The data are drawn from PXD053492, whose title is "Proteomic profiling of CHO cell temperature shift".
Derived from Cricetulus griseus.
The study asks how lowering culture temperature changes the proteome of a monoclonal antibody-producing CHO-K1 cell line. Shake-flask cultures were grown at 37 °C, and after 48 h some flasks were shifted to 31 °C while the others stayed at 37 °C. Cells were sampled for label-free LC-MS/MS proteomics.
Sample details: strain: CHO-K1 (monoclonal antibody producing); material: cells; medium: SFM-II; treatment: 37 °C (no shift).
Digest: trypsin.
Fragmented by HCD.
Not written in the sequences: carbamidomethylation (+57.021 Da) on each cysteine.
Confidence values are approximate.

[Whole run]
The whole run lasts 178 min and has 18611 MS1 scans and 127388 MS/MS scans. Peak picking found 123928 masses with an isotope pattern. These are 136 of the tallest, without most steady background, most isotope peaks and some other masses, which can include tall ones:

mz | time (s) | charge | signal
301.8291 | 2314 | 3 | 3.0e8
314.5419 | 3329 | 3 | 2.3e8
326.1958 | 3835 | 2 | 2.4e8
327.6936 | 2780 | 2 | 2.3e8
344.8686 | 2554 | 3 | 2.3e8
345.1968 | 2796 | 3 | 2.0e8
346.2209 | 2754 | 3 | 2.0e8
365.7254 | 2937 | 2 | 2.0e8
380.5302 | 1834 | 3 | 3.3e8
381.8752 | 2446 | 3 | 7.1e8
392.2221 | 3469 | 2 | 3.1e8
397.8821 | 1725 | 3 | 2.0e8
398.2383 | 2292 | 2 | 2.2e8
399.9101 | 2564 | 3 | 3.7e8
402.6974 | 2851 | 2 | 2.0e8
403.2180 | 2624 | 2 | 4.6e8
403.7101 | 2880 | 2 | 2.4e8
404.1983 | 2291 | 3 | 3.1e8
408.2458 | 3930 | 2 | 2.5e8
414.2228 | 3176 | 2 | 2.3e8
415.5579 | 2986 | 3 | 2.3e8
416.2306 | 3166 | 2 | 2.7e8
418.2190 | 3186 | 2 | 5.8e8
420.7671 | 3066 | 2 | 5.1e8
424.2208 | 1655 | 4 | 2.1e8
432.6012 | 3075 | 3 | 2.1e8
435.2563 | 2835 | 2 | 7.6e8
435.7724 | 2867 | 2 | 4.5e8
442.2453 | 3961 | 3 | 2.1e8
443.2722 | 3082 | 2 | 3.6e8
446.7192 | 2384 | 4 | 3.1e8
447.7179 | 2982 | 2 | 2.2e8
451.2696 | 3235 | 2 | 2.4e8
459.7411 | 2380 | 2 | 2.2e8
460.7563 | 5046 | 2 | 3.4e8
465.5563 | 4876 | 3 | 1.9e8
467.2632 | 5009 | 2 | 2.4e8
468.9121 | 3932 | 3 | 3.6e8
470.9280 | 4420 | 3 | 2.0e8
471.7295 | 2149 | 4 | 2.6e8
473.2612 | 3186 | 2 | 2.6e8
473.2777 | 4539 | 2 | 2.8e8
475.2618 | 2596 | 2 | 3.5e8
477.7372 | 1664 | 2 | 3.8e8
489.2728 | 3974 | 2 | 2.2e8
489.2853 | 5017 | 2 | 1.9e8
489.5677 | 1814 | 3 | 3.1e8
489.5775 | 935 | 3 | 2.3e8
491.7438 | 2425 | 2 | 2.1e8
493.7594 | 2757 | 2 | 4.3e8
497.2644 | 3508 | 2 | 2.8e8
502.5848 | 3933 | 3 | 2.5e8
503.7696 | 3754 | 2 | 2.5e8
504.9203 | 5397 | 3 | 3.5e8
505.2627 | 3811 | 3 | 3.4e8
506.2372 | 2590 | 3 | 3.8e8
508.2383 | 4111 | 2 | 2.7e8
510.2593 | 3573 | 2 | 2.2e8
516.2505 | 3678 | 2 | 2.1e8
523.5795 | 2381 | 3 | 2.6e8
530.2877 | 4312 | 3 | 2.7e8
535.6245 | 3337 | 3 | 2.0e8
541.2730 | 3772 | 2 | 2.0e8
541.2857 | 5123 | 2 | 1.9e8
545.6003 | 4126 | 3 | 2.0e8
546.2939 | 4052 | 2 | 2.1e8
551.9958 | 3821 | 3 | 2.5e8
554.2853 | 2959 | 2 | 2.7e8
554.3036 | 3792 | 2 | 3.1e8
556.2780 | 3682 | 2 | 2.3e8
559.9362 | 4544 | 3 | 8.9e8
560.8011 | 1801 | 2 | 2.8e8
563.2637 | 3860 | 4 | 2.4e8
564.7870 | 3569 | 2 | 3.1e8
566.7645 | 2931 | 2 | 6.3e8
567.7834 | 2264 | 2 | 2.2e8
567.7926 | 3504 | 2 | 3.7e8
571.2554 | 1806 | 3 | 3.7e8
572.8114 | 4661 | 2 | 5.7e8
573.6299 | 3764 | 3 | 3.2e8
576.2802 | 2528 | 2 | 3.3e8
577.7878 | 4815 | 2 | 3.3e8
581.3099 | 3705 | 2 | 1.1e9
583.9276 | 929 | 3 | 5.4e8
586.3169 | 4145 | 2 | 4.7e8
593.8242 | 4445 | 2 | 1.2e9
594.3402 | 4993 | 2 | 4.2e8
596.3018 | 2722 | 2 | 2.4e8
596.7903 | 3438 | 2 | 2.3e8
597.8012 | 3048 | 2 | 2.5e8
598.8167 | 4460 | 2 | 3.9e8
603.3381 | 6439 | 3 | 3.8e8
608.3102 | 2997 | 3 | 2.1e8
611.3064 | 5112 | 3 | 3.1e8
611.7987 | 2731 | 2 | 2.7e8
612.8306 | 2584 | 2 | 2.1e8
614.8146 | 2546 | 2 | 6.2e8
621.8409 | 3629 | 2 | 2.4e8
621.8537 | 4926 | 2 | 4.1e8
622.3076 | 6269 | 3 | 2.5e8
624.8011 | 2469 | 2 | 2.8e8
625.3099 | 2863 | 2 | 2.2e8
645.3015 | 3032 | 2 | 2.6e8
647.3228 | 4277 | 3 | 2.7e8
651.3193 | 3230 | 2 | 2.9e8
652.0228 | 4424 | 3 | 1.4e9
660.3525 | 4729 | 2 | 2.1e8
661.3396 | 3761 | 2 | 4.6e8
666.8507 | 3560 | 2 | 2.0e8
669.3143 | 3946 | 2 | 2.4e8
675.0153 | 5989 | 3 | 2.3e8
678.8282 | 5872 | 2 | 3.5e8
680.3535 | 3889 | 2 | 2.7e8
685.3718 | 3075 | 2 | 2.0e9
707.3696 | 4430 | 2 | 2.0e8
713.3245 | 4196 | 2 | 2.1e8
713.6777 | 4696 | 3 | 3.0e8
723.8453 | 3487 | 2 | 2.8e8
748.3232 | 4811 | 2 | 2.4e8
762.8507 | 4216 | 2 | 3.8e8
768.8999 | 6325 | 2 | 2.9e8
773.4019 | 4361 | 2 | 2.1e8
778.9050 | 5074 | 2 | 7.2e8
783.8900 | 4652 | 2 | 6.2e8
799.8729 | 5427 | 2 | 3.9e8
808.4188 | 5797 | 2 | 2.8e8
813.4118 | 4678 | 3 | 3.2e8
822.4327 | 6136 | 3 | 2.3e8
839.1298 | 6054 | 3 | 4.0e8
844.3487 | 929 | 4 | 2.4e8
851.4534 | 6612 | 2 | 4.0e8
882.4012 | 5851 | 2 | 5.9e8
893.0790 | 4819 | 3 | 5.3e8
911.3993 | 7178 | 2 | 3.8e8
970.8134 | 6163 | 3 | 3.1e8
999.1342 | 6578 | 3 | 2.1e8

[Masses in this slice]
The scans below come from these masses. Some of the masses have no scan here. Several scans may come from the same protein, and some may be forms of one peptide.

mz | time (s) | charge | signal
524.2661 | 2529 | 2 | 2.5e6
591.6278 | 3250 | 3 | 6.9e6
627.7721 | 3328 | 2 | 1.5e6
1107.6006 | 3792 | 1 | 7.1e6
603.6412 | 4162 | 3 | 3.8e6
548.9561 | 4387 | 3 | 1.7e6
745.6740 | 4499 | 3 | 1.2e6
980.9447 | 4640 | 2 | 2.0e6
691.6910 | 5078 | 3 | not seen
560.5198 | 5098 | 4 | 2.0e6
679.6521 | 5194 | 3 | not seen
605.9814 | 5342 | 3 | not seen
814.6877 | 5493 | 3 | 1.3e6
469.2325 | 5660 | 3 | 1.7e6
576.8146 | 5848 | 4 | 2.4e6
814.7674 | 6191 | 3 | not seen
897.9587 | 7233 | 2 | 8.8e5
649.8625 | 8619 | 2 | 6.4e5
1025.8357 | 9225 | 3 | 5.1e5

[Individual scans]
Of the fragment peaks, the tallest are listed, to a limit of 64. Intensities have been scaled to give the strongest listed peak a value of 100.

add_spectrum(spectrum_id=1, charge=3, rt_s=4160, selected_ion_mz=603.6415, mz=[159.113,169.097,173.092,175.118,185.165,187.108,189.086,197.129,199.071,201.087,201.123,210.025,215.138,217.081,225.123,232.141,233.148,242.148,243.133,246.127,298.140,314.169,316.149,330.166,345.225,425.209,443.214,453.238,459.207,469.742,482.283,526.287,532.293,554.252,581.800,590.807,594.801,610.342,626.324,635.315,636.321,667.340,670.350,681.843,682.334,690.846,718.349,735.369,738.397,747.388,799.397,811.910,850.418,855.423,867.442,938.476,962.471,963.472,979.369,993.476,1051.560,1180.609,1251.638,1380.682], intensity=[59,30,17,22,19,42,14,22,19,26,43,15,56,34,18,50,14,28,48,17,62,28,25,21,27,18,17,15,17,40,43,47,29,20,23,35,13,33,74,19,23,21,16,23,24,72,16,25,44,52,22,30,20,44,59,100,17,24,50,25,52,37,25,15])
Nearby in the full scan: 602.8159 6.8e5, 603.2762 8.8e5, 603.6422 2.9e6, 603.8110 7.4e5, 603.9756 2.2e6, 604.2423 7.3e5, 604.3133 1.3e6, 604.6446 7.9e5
Proposed sequence: VSELEAELAEQQHLGR
Assignment confidence: near certain
What each peak is:
y8 938.476
y11^2 626.324
y12^2 690.846
b3-H2O 298.140
a2 159.113
y7 867.442
internal EL-CO 215.138
y9 1051.560
y13^2 747.388
y2 232.141
internal EL 243.133
y9^2 526.287
y6 738.397
y15^2 855.423
y4 482.283
b2 187.108
y8^2 469.742
y10 1180.609
y10^2 590.807
internal SE 217.081
y5 610.342
y14^2 811.910
b2-H2O 169.097
internal LEA 314.169
y3 345.225
internal EA 201.087
y11 1251.638
b3 316.149
y12-NH3^2 682.334
y12-H2O^2 681.843
y10-H2O^2 581.800
y1 175.118
internal SEL 330.166
y7-NH3 850.418
internal SE-H2O 199.071
internal EL-H2O 225.123
internal SELE 459.207
internal EA-CO 173.092
internal ELEA 443.214
y12 1380.682
internal SE-CO 189.086

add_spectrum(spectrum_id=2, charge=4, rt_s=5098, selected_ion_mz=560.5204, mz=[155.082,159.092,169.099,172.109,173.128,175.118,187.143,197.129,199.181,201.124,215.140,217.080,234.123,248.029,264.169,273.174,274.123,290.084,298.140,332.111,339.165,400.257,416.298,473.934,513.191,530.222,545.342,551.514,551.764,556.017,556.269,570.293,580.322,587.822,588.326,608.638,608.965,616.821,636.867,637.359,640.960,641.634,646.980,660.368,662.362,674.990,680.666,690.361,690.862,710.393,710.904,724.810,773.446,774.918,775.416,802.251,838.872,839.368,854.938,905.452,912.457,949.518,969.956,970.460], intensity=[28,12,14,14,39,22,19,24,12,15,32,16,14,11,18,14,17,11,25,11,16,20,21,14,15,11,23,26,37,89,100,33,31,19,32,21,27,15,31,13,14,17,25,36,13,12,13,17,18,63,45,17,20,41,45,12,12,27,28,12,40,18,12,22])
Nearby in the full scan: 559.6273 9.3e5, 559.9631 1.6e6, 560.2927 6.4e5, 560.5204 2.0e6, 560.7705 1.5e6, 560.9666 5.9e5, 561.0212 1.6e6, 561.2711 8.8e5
Proposed sequence: QATDDCEFLRTELDELKR
Assignment confidence: near certain
What each peak is:
precursor-NH3^4 556.269
precursor-H2O^4 556.017
y11^2 710.393
y12^2+i 775.416
y12^2 774.918
y14^2 912.457
y5 660.368
y13^3 570.293
y9^2 580.322
y10^2 636.867
y13^2 854.938
b14-NH3^2 839.368
y15^3 646.980
y4 545.342
y1 175.118
y15^2+i 970.460
y3 416.298
y14^3 608.638
y6 773.446
y4-H2O^2 264.169
b12-H2O^2 724.810
internal TD 217.080
b5-H2O 513.191
y11^3 473.934
y4^2 273.174
a2 172.109
y16^3 680.666
b14-H2O^2 838.872
y15^2 969.956
b7-H2O 802.251
internal TDD 332.111

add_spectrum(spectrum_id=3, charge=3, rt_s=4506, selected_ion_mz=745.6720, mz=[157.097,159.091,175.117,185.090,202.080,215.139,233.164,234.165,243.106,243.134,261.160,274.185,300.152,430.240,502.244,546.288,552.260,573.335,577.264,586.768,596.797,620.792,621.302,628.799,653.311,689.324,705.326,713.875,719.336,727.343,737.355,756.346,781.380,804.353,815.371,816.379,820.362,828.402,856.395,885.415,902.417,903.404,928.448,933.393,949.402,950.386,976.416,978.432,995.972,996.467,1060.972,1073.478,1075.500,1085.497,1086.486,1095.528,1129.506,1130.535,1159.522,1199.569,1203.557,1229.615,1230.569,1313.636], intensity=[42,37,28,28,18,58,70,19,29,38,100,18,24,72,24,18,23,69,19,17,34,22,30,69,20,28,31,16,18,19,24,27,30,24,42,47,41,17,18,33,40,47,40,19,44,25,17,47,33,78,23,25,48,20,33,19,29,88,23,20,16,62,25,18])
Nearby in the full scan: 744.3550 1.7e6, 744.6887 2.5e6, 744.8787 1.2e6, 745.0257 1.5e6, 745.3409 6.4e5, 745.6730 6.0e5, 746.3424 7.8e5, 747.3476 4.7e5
Proposed sequence: SPWSNKYDPPLEDGAM(ox)PSAR via the M+1 peak
Assignment confidence: very likely
What each peak is:
y4 430.240
y12^2 628.799
b9 1075.500
b8 978.432
y9 949.402
a2 157.097
y8 820.362
W immonium 159.091
y12-CH4SO^2 596.797
y7 705.326
y1 175.117
b2 185.090
b13-H2O^2 756.346
y11 1159.522
b10^2 586.768

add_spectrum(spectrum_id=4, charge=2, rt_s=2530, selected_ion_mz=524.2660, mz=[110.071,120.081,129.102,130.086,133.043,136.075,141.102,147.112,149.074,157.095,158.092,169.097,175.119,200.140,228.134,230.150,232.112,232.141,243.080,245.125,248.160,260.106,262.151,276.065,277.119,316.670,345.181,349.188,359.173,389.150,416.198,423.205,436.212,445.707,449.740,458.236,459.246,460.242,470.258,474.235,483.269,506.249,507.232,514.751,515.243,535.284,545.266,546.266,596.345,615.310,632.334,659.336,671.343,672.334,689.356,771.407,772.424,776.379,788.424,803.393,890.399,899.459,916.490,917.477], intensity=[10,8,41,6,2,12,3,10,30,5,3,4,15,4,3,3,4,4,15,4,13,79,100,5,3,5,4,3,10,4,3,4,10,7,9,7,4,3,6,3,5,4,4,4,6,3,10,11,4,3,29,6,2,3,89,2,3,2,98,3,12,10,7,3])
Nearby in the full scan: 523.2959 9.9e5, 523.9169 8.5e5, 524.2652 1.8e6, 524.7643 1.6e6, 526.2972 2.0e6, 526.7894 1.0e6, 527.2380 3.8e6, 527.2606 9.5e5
Proposed sequence: MQVGPVSSSR
Assignment confidence: near certain
What each peak is:
y2 262.151
y8 788.424
y7 689.356
b2 260.106
internal VG-CO 129.102
y6 632.334
y1 175.119
b2-NH3 243.080
y9-NH3 899.459
b3 359.173
y4 436.212
y9-H2O^2 449.740
y9 916.490
y6^2 316.670
internal VG 157.095
y2-NH3 245.125
internal QV-CO 200.140
y7^2 345.181
a2 232.112
y7-NH3 672.334
y5 535.284
internal QV 228.134
y1-NH3 158.092
b4 416.198
y6-NH3 615.310
y7-H2O 671.343
y8-NH3 771.407

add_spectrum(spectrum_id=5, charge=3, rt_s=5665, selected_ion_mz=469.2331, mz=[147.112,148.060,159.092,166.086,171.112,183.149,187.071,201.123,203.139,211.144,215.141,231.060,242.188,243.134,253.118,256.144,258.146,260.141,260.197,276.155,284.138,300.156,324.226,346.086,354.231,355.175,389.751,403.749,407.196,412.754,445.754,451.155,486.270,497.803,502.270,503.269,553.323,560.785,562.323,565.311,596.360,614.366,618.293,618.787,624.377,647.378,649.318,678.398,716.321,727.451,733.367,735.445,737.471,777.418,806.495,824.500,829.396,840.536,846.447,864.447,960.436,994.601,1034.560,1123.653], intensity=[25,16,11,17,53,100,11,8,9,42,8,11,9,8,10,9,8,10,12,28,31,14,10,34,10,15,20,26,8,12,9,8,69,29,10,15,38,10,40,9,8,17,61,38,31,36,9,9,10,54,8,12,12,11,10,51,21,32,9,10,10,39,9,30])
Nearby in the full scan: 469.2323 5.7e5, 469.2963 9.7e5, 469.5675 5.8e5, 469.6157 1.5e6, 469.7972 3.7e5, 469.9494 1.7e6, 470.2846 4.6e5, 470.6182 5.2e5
Proposed sequence: GIDDDLKELMKE
Assignment confidence: near certain
What each peak is:
y10^2 618.293
b2 171.112
y2 276.155
y1 148.060
y8^2 503.269
y6 777.418
y4-H2O 502.270
y9^2 560.785
y7^2 445.754
y5 649.318
y3 407.196
a3 258.146
Likely co-fragmented peptide: LGIEGLSLHNILK, charge 3, m/z 469.62; its peaks: y1 147.112, y2 260.197, y5 624.377, y6 737.471, y7 824.500, y9 994.601, b10 1034.560, y10 1123.653

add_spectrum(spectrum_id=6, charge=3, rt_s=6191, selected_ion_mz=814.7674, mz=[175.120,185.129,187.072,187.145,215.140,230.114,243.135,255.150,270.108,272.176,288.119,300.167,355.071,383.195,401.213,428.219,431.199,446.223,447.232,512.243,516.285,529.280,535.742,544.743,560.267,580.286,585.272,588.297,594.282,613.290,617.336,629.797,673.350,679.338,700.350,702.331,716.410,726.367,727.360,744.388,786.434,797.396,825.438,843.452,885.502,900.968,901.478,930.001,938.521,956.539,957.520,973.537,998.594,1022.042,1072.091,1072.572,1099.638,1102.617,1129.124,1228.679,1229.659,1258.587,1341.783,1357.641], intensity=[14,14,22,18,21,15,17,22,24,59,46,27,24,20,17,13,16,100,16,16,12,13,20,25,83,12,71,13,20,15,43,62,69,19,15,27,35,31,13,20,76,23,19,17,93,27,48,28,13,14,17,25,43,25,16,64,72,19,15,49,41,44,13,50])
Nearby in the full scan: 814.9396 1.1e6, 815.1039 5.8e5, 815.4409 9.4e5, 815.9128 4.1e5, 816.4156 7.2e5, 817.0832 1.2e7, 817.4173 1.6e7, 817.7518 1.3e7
Proposed sequence: WLTQIAELEKEQGSLVTAAAQR
Assignment confidence: very likely
What each peak is:
a2 272.176
y17^2+i 901.478
y6 617.336
y7 716.410
b12-H2O^2 726.367
b2 300.167
y17^2 900.968
y10 973.537
y14^2 744.388
y18^2 957.520
b3 401.213
b4-NH3 512.243
y20^2 1072.091
y1 175.120
b4 529.280
y4-NH3 428.219
y5 516.285
Likely co-fragmented peptide: GETLETLVLLNPSDK, charge 2, m/z 814.94; its peaks: b2 187.072, b3 288.119, y4 446.223, y5 560.267, y6 673.350, y7 786.434, y8 885.502, y10 1099.638, y11 1228.679

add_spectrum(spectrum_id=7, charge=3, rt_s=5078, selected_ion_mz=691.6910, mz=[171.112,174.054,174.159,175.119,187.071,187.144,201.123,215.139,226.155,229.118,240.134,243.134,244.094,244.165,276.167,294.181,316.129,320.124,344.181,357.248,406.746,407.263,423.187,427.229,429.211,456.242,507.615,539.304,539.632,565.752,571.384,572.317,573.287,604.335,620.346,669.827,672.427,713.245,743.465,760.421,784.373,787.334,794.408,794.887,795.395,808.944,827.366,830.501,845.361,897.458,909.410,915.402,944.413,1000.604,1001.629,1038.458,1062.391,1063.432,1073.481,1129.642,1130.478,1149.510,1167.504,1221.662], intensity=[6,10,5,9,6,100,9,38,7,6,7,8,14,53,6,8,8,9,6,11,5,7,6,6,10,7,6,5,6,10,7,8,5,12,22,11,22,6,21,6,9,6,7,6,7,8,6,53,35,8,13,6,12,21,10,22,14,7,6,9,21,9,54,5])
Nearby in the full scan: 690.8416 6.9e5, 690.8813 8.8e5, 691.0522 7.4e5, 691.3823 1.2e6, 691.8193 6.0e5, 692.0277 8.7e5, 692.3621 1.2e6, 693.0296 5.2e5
Proposed sequence: DQQKDTEVEGLSATTLLPK
Assignment confidence: near certain
What each peak is:
y8 830.501
y2 244.165
b7 845.361
y6 672.427
y10 1000.604
y7 743.465
b10 1130.478
b2 244.094
b8 944.413
y3 357.248
b10^2 565.752
y11 1129.642
y5 571.384
y2-H2O 226.155
b7^2 423.187
b9 1073.481
b7-H2O 827.366
y8-H2O^2 406.746
Likely co-fragmented peptide: TLEEDEEELFK, charge 2, m/z 691.32; its peaks: b2 215.139, y2 294.181, b3 344.181, y3 407.263, y8 1038.458, y9 1167.504

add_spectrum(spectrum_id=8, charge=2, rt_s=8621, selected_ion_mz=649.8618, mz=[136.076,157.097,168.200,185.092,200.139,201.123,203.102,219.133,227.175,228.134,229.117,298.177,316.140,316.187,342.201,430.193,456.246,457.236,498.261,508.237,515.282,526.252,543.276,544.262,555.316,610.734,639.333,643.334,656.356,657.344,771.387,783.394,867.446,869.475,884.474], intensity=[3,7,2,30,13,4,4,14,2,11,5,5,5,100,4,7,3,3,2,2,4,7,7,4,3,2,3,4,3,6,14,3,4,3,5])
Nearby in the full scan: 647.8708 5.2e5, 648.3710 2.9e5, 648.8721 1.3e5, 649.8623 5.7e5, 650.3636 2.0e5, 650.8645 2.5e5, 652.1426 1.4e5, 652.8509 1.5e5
Proposed sequence: NLSDLIDLVPSL
Assignment confidence: near certain
What each peak is:
y3 316.187
internal PS 185.092
b7 771.387
y2 219.133
a2 200.139
b2 228.134
b5-NH3 526.252
b4 430.193
b5 543.276
internal PS-CO 157.097
b8 884.474
y3-H2O 298.177
internal DL 229.117
y2-H2O 201.123
b8-NH3 867.446
internal DLI 342.201
a5 515.282
b6-NH3 639.333
b6 656.356
internal LI 227.175

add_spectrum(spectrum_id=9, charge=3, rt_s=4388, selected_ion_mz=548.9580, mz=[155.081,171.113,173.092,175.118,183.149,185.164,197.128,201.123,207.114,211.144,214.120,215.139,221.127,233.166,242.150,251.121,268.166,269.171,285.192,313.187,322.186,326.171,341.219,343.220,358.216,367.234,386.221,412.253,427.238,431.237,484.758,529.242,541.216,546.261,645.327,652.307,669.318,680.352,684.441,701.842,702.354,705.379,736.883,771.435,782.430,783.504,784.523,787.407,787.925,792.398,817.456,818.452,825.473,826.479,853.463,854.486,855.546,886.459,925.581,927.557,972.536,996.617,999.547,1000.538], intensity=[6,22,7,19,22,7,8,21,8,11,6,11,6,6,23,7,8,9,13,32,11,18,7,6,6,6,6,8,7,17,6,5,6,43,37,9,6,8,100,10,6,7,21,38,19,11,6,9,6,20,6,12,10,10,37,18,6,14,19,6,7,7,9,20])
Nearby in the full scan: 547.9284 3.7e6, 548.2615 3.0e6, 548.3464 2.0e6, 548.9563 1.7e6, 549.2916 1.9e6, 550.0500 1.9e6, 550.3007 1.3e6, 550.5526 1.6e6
Proposed sequence: ATIRPWGAFVDQQR
Assignment confidence: near certain
What each peak is:
y4 546.261
b8 853.463
y5 645.327
y12^2 736.883
y6 792.398
b9 1000.538
b7 782.430
y1 175.118
y3 431.237
a8+i 826.479
a8 825.473
y13^2 787.407
b3-H2O 268.166
y11^2 680.352
b2 173.092
a9 972.536
b8^2 427.238
b2-H2O 155.081
y4-NH3 529.242
Likely co-fragmented peptide: VAAAVPVIISR, charge 2, m/z 548.35; its peaks: b2 171.113, b3 242.150, b4 313.187, b5 412.253, y6 684.441, y7 783.504, y9 925.581, y10 996.617

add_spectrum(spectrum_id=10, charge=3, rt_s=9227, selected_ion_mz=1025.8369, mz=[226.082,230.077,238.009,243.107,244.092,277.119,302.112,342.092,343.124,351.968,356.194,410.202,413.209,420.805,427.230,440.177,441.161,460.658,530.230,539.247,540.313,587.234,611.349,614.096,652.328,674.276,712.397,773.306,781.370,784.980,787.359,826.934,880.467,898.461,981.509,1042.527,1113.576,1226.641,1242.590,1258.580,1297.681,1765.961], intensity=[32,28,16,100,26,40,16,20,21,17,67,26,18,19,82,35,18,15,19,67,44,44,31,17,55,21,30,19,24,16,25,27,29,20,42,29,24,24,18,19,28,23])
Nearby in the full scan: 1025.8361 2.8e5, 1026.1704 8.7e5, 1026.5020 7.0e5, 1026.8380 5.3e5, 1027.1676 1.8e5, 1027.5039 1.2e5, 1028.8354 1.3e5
Proposed sequence: NQLALATWTIQGVANALSGDIWDIDNEF
Assignment confidence: very likely
What each peak is:
b2 243.107
b4 427.230
b3 356.194
b5 540.313
b9-H2O 981.509
y2-H2O 277.119
b2-NH3 226.082
b6 611.349
b7 712.397
b8-H2O 880.467
b12 1297.681
internal DN 230.077
internal NE 244.092
b4-NH3 410.202
b17 1765.961
b8 898.461
internal WD 302.112

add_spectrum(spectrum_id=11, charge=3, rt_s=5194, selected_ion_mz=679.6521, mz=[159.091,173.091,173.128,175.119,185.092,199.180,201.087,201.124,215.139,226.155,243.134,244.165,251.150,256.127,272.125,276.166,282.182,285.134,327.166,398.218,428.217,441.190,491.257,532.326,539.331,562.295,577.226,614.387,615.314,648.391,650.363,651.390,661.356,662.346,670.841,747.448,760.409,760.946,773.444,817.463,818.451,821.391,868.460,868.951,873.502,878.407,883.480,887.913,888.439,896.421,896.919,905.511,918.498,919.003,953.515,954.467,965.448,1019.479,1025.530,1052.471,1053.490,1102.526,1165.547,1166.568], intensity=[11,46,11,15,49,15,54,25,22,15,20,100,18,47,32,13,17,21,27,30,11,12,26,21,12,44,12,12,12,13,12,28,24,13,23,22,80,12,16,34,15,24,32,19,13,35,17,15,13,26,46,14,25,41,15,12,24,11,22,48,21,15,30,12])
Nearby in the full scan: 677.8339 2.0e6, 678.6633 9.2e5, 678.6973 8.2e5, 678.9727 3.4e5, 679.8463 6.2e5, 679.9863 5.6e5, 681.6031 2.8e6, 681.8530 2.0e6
Proposed sequence: (ac)-AAAATCGAGVLSSGCVASTAGR
Assignment confidence: near certain
What each peak is:
b2 185.092
y11 1052.471
b3 256.127
y6 562.295
y9 878.407
y12 1165.547
b4 327.166
y5 491.257
y8 821.391
y10 965.448
y7 661.356
y1 175.119
b5 428.217

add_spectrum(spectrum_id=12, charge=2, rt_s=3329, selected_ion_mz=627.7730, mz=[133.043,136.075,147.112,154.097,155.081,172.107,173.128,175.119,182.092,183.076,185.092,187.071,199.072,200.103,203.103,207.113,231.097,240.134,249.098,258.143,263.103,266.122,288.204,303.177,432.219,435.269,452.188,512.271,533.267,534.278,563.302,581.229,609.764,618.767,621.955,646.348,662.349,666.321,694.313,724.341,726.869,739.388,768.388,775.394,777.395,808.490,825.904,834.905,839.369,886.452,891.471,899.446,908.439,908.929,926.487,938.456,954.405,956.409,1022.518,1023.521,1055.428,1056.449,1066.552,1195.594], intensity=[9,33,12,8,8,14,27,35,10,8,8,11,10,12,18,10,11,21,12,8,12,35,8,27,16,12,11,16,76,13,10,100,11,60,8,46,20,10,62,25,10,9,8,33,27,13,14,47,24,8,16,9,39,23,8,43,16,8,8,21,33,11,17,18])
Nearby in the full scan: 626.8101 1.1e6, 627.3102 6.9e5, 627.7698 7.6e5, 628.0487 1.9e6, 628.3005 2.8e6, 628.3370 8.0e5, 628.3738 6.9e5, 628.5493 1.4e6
Proposed sequence: QATDDCEFLR
Assignment confidence: near certain
What each peak is:
precursor-H2O^2 618.767
y1 175.119
y8 1055.428
y5 724.341
y6 839.369
y7 954.405
a2 172.107
b2 200.103
y3 435.269
b2-H2O 182.092
C(cam) immonium 133.043
b2-NH3 183.076
y2 288.204
Likely co-fragmented peptide: HQEGEIFDTEKEKYEITEQR, charge 4, m/z 628.05; its peaks: b2 266.122, y2 303.177, y3 432.219, b4 452.188, y4 533.267, b5 581.229, y5 646.348, b6 694.313, y6 775.394, y7 938.456, b8 956.409, y8 1066.552, y9 1195.594

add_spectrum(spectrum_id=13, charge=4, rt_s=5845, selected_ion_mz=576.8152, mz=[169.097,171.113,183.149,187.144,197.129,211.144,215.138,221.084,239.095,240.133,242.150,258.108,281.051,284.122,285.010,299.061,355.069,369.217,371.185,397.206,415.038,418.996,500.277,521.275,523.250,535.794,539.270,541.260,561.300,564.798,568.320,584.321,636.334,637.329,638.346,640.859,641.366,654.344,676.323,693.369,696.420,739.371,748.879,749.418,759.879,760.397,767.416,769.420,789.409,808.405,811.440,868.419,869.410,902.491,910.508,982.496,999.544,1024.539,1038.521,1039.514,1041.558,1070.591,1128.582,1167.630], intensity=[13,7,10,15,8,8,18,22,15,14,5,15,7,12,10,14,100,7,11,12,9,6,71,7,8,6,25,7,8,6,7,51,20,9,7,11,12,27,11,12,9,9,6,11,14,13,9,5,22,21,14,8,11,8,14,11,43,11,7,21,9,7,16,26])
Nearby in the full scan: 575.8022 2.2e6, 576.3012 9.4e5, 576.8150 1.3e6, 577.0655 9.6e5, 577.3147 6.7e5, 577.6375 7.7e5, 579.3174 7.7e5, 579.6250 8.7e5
Proposed sequence: EKPADILQELPAPLLDDNGKK
Assignment confidence: near certain
What each peak is:
y9^2 500.277
y11^2 584.321
y9 999.544
b6 654.344
y11 1167.630
y7 789.409
b6-H2O 636.334
internal QE 258.108
b2-H2O 240.133
b3-H2O^2 169.097
internal PADI 397.206
b13-NH3^2 693.369
internal PAD 284.122
y12^2+i 641.366
y6 676.323
y12^2 640.859
b7-H2O 749.418
internal LP-CO 183.149
y8 902.491
internal LP 211.144
b5-H2O 523.250
y5 561.300
y10 1070.591
internal PADILQ 638.346
b5 541.260
y10^2 535.794
internal LQ 242.150
y14^2 769.420
Likely co-fragmented peptide: LTESGLSMVDWHLIK, charge 3, m/z 576.97; its peaks: b2 215.138, y5 696.420, y6 811.440, y7 910.508, y8 1041.558, y9 1128.582

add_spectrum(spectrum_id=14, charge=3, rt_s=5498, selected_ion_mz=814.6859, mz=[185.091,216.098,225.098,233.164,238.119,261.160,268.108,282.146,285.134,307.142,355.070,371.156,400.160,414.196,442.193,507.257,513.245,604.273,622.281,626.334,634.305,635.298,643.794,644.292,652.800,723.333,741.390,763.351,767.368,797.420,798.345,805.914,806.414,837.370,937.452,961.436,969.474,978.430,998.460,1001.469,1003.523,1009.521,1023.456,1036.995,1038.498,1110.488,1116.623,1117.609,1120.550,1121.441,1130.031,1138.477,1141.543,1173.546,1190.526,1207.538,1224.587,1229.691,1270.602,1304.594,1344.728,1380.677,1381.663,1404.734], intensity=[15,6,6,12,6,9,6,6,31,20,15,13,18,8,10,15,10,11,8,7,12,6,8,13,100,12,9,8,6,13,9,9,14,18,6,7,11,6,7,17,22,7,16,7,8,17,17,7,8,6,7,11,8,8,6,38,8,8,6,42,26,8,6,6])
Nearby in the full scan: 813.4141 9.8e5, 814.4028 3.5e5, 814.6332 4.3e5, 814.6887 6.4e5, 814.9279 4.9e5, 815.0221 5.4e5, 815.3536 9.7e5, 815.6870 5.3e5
Proposed sequence: LFQNMETNCPPSWNTDSLCK
Assignment confidence: near certain
What each peak is:
y11^2 652.800
y11 1304.594
y10 1207.538
y2 307.142
y7 837.370
y9 1110.488
y8 1023.456
internal PS 185.091
y4 507.257
y11-NH3^2 644.292
b5 634.305
y6 723.333
a2 233.164
y10^2 604.273
b9 1138.477
b2 261.160
y11-H2O^2 643.794
y5 622.281
b6 763.351
y10-NH3 1190.526
internal TN 216.098
internal PPS 282.146
b9-NH3 1121.441
b8 978.430

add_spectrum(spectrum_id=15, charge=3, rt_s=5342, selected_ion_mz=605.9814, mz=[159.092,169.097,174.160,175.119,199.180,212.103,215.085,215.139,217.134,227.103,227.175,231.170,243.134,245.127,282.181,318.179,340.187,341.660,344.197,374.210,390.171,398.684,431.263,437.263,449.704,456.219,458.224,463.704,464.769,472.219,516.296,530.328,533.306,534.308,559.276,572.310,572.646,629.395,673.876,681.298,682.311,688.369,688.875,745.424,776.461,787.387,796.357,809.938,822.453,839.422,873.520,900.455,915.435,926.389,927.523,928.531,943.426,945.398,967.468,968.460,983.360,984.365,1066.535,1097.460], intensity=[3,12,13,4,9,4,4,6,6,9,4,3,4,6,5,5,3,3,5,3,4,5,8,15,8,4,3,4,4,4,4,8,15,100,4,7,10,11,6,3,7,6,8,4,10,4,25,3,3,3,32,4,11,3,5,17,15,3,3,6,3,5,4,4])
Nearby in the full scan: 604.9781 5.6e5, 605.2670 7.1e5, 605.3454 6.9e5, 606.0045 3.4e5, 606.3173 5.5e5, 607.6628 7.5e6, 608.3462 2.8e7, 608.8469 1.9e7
Proposed sequence: SPRDPENFPFVVLGNK
Assignment confidence: near certain
What each peak is:
y8 873.520
b7 796.357
b8 943.426
y8^2 437.263
y6 629.395
a8 915.435
y7 776.461
y5 530.328
y4 431.263
b6 682.311
b7^2 398.684
internal PFV 344.197
y3 318.179
b8-NH3^2 463.704
b8^2 472.219
b4 456.219
b7-NH3^2 390.171
b8-NH3 926.389
b6^2 341.660

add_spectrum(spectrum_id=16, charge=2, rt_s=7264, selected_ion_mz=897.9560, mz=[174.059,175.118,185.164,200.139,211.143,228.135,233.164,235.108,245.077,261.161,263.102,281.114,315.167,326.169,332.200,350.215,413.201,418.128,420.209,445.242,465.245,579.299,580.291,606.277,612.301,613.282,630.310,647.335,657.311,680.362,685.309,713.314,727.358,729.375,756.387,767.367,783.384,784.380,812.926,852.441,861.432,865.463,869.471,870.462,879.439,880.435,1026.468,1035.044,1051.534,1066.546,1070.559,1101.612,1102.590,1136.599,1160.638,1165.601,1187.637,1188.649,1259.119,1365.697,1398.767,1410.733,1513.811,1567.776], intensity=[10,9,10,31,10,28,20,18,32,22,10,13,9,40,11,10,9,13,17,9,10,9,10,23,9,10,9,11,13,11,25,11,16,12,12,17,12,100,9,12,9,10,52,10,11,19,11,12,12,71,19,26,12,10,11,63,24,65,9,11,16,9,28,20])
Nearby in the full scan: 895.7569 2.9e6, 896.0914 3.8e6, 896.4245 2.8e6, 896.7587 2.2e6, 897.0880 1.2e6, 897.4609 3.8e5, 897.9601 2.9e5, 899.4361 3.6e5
Proposed sequence: NLSDTVVGLESFIGSEK
Assignment confidence: very likely
What each peak is:
y10 1066.546
y11 1165.601
a2 200.139
b2 228.135
y15 1567.776
y4 420.209
b7 729.375
y6 680.362
b6-NH3 613.282
b6 630.310
b6-H2O 612.301
b3 315.167

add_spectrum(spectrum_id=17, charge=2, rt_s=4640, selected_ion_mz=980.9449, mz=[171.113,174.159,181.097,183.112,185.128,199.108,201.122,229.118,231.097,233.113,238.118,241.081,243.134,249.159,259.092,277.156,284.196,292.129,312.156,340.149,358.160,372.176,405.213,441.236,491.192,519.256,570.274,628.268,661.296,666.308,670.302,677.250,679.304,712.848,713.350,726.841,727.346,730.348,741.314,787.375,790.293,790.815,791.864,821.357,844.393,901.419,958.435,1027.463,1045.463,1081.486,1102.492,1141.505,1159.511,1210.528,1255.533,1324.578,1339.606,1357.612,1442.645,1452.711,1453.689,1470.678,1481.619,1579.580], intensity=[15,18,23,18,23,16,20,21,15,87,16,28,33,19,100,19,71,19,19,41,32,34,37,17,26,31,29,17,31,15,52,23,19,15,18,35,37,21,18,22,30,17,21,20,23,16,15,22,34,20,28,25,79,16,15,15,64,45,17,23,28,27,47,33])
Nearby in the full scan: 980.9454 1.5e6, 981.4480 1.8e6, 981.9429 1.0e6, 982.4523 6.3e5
Proposed sequence: LYQGGPGGGGGGSGGPTIEEVD
Assignment confidence: near certain
What each peak is:
y2 233.113
b15 1159.511
b17-H2O 1339.606
b17 1357.612
internal EEV-H2O 340.149
b3 405.213
b13 1045.463
internal IEE 372.176
internal EEV 358.160
b5 519.256
internal PTIEE 570.274
b18-NH3 1453.689
b14 1102.492
b18 1470.678
y4 491.192
b15-H2O 1141.505
b10 844.393
b9 787.375
b13-H2O 1027.463
b8 730.348
a2 249.159
b2 277.156
internal PTIE 441.236
y17 1442.645
b11 901.419
b12 958.435

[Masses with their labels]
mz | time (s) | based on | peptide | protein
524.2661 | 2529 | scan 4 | MQVGPVSSSR | Elp4
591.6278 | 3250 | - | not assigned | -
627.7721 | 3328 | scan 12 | QATDDCEFLR | Huntingtin-interacting protein 1 (G3HA18)
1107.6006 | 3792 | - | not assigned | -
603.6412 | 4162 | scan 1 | VSELEAELAEQQHLGR | Huntingtin-interacting protein 1 (G3HA18)
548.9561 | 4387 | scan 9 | ATIRPWGAFVDQQR | Rabac1
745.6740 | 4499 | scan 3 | SPWSNKYDPPLEDGAM(ox)PSAR via the M+1 peak | F-actin-capping protein subunit beta (G3HU28)
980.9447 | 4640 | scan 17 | LYQGGPGGGGGGSGGPTIEEVD | Hspa2
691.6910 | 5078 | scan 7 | DQQKDTEVEGLSATTLLPK | Rabac1
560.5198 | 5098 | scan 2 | QATDDCEFLRTELDELKR | Huntingtin-interacting protein 1 (G3HA18)
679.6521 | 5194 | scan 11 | (ac)-AAAATCGAGVLSSGCVASTAGR | Elp4
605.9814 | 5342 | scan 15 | SPRDPENFPFVVLGNK | Rab7a
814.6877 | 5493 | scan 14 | LFQNMETNCPPSWNTDSLCK | TFRC
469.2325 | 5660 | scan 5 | GIDDDLKELMKE | Cpped1
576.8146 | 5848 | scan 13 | EKPADILQELPAPLLDDNGKK | Elp4
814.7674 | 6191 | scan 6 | WLTQIAELEKEQGSLVTAAAQR | Huntingtin-interacting protein 1 (G3HA18)
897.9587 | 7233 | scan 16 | NLSDTVVGLESFIGSEK | Elp4
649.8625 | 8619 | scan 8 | NLSDLIDLVPSL | F-actin-capping protein subunit beta (G3HU28)
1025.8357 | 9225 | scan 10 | NQLALATWTIQGVANALSGDIWDIDNEF | TFRC

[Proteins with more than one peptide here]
- Scans 1, 2, 6 and 12: 4 peptides of Huntingtin-interacting protein 1 (I79_007259, G3HA18). These scans cover residues 453-486 and 610-631 of its 2050 residues.
- Scans 3 and 8: 2 peptides of F-actin-capping protein subunit beta (I79_014432, G3HU28). These scans cover residues 12-23 and 61-80 of its 258 residues.
- Scans 4, 11, 13 and 16: 4 peptides of Elongator complex protein 4 (Elp4, G3GZA7). These scans cover residues 2-23, 119-139, 168-177 and 317-333 of its 422 residues.
- Scans 7 and 9: 2 peptides of PRA1 family protein (Rabac1, A0A8C2MWC7). These scans cover residues 6-24 and 40-53 of its 185 residues.
- Scans 10 and 14: 2 peptides of Transferrin receptor protein 1 (TFRC, Q07891). These scans cover residues 342-361 and 730-757 of its 757 residues.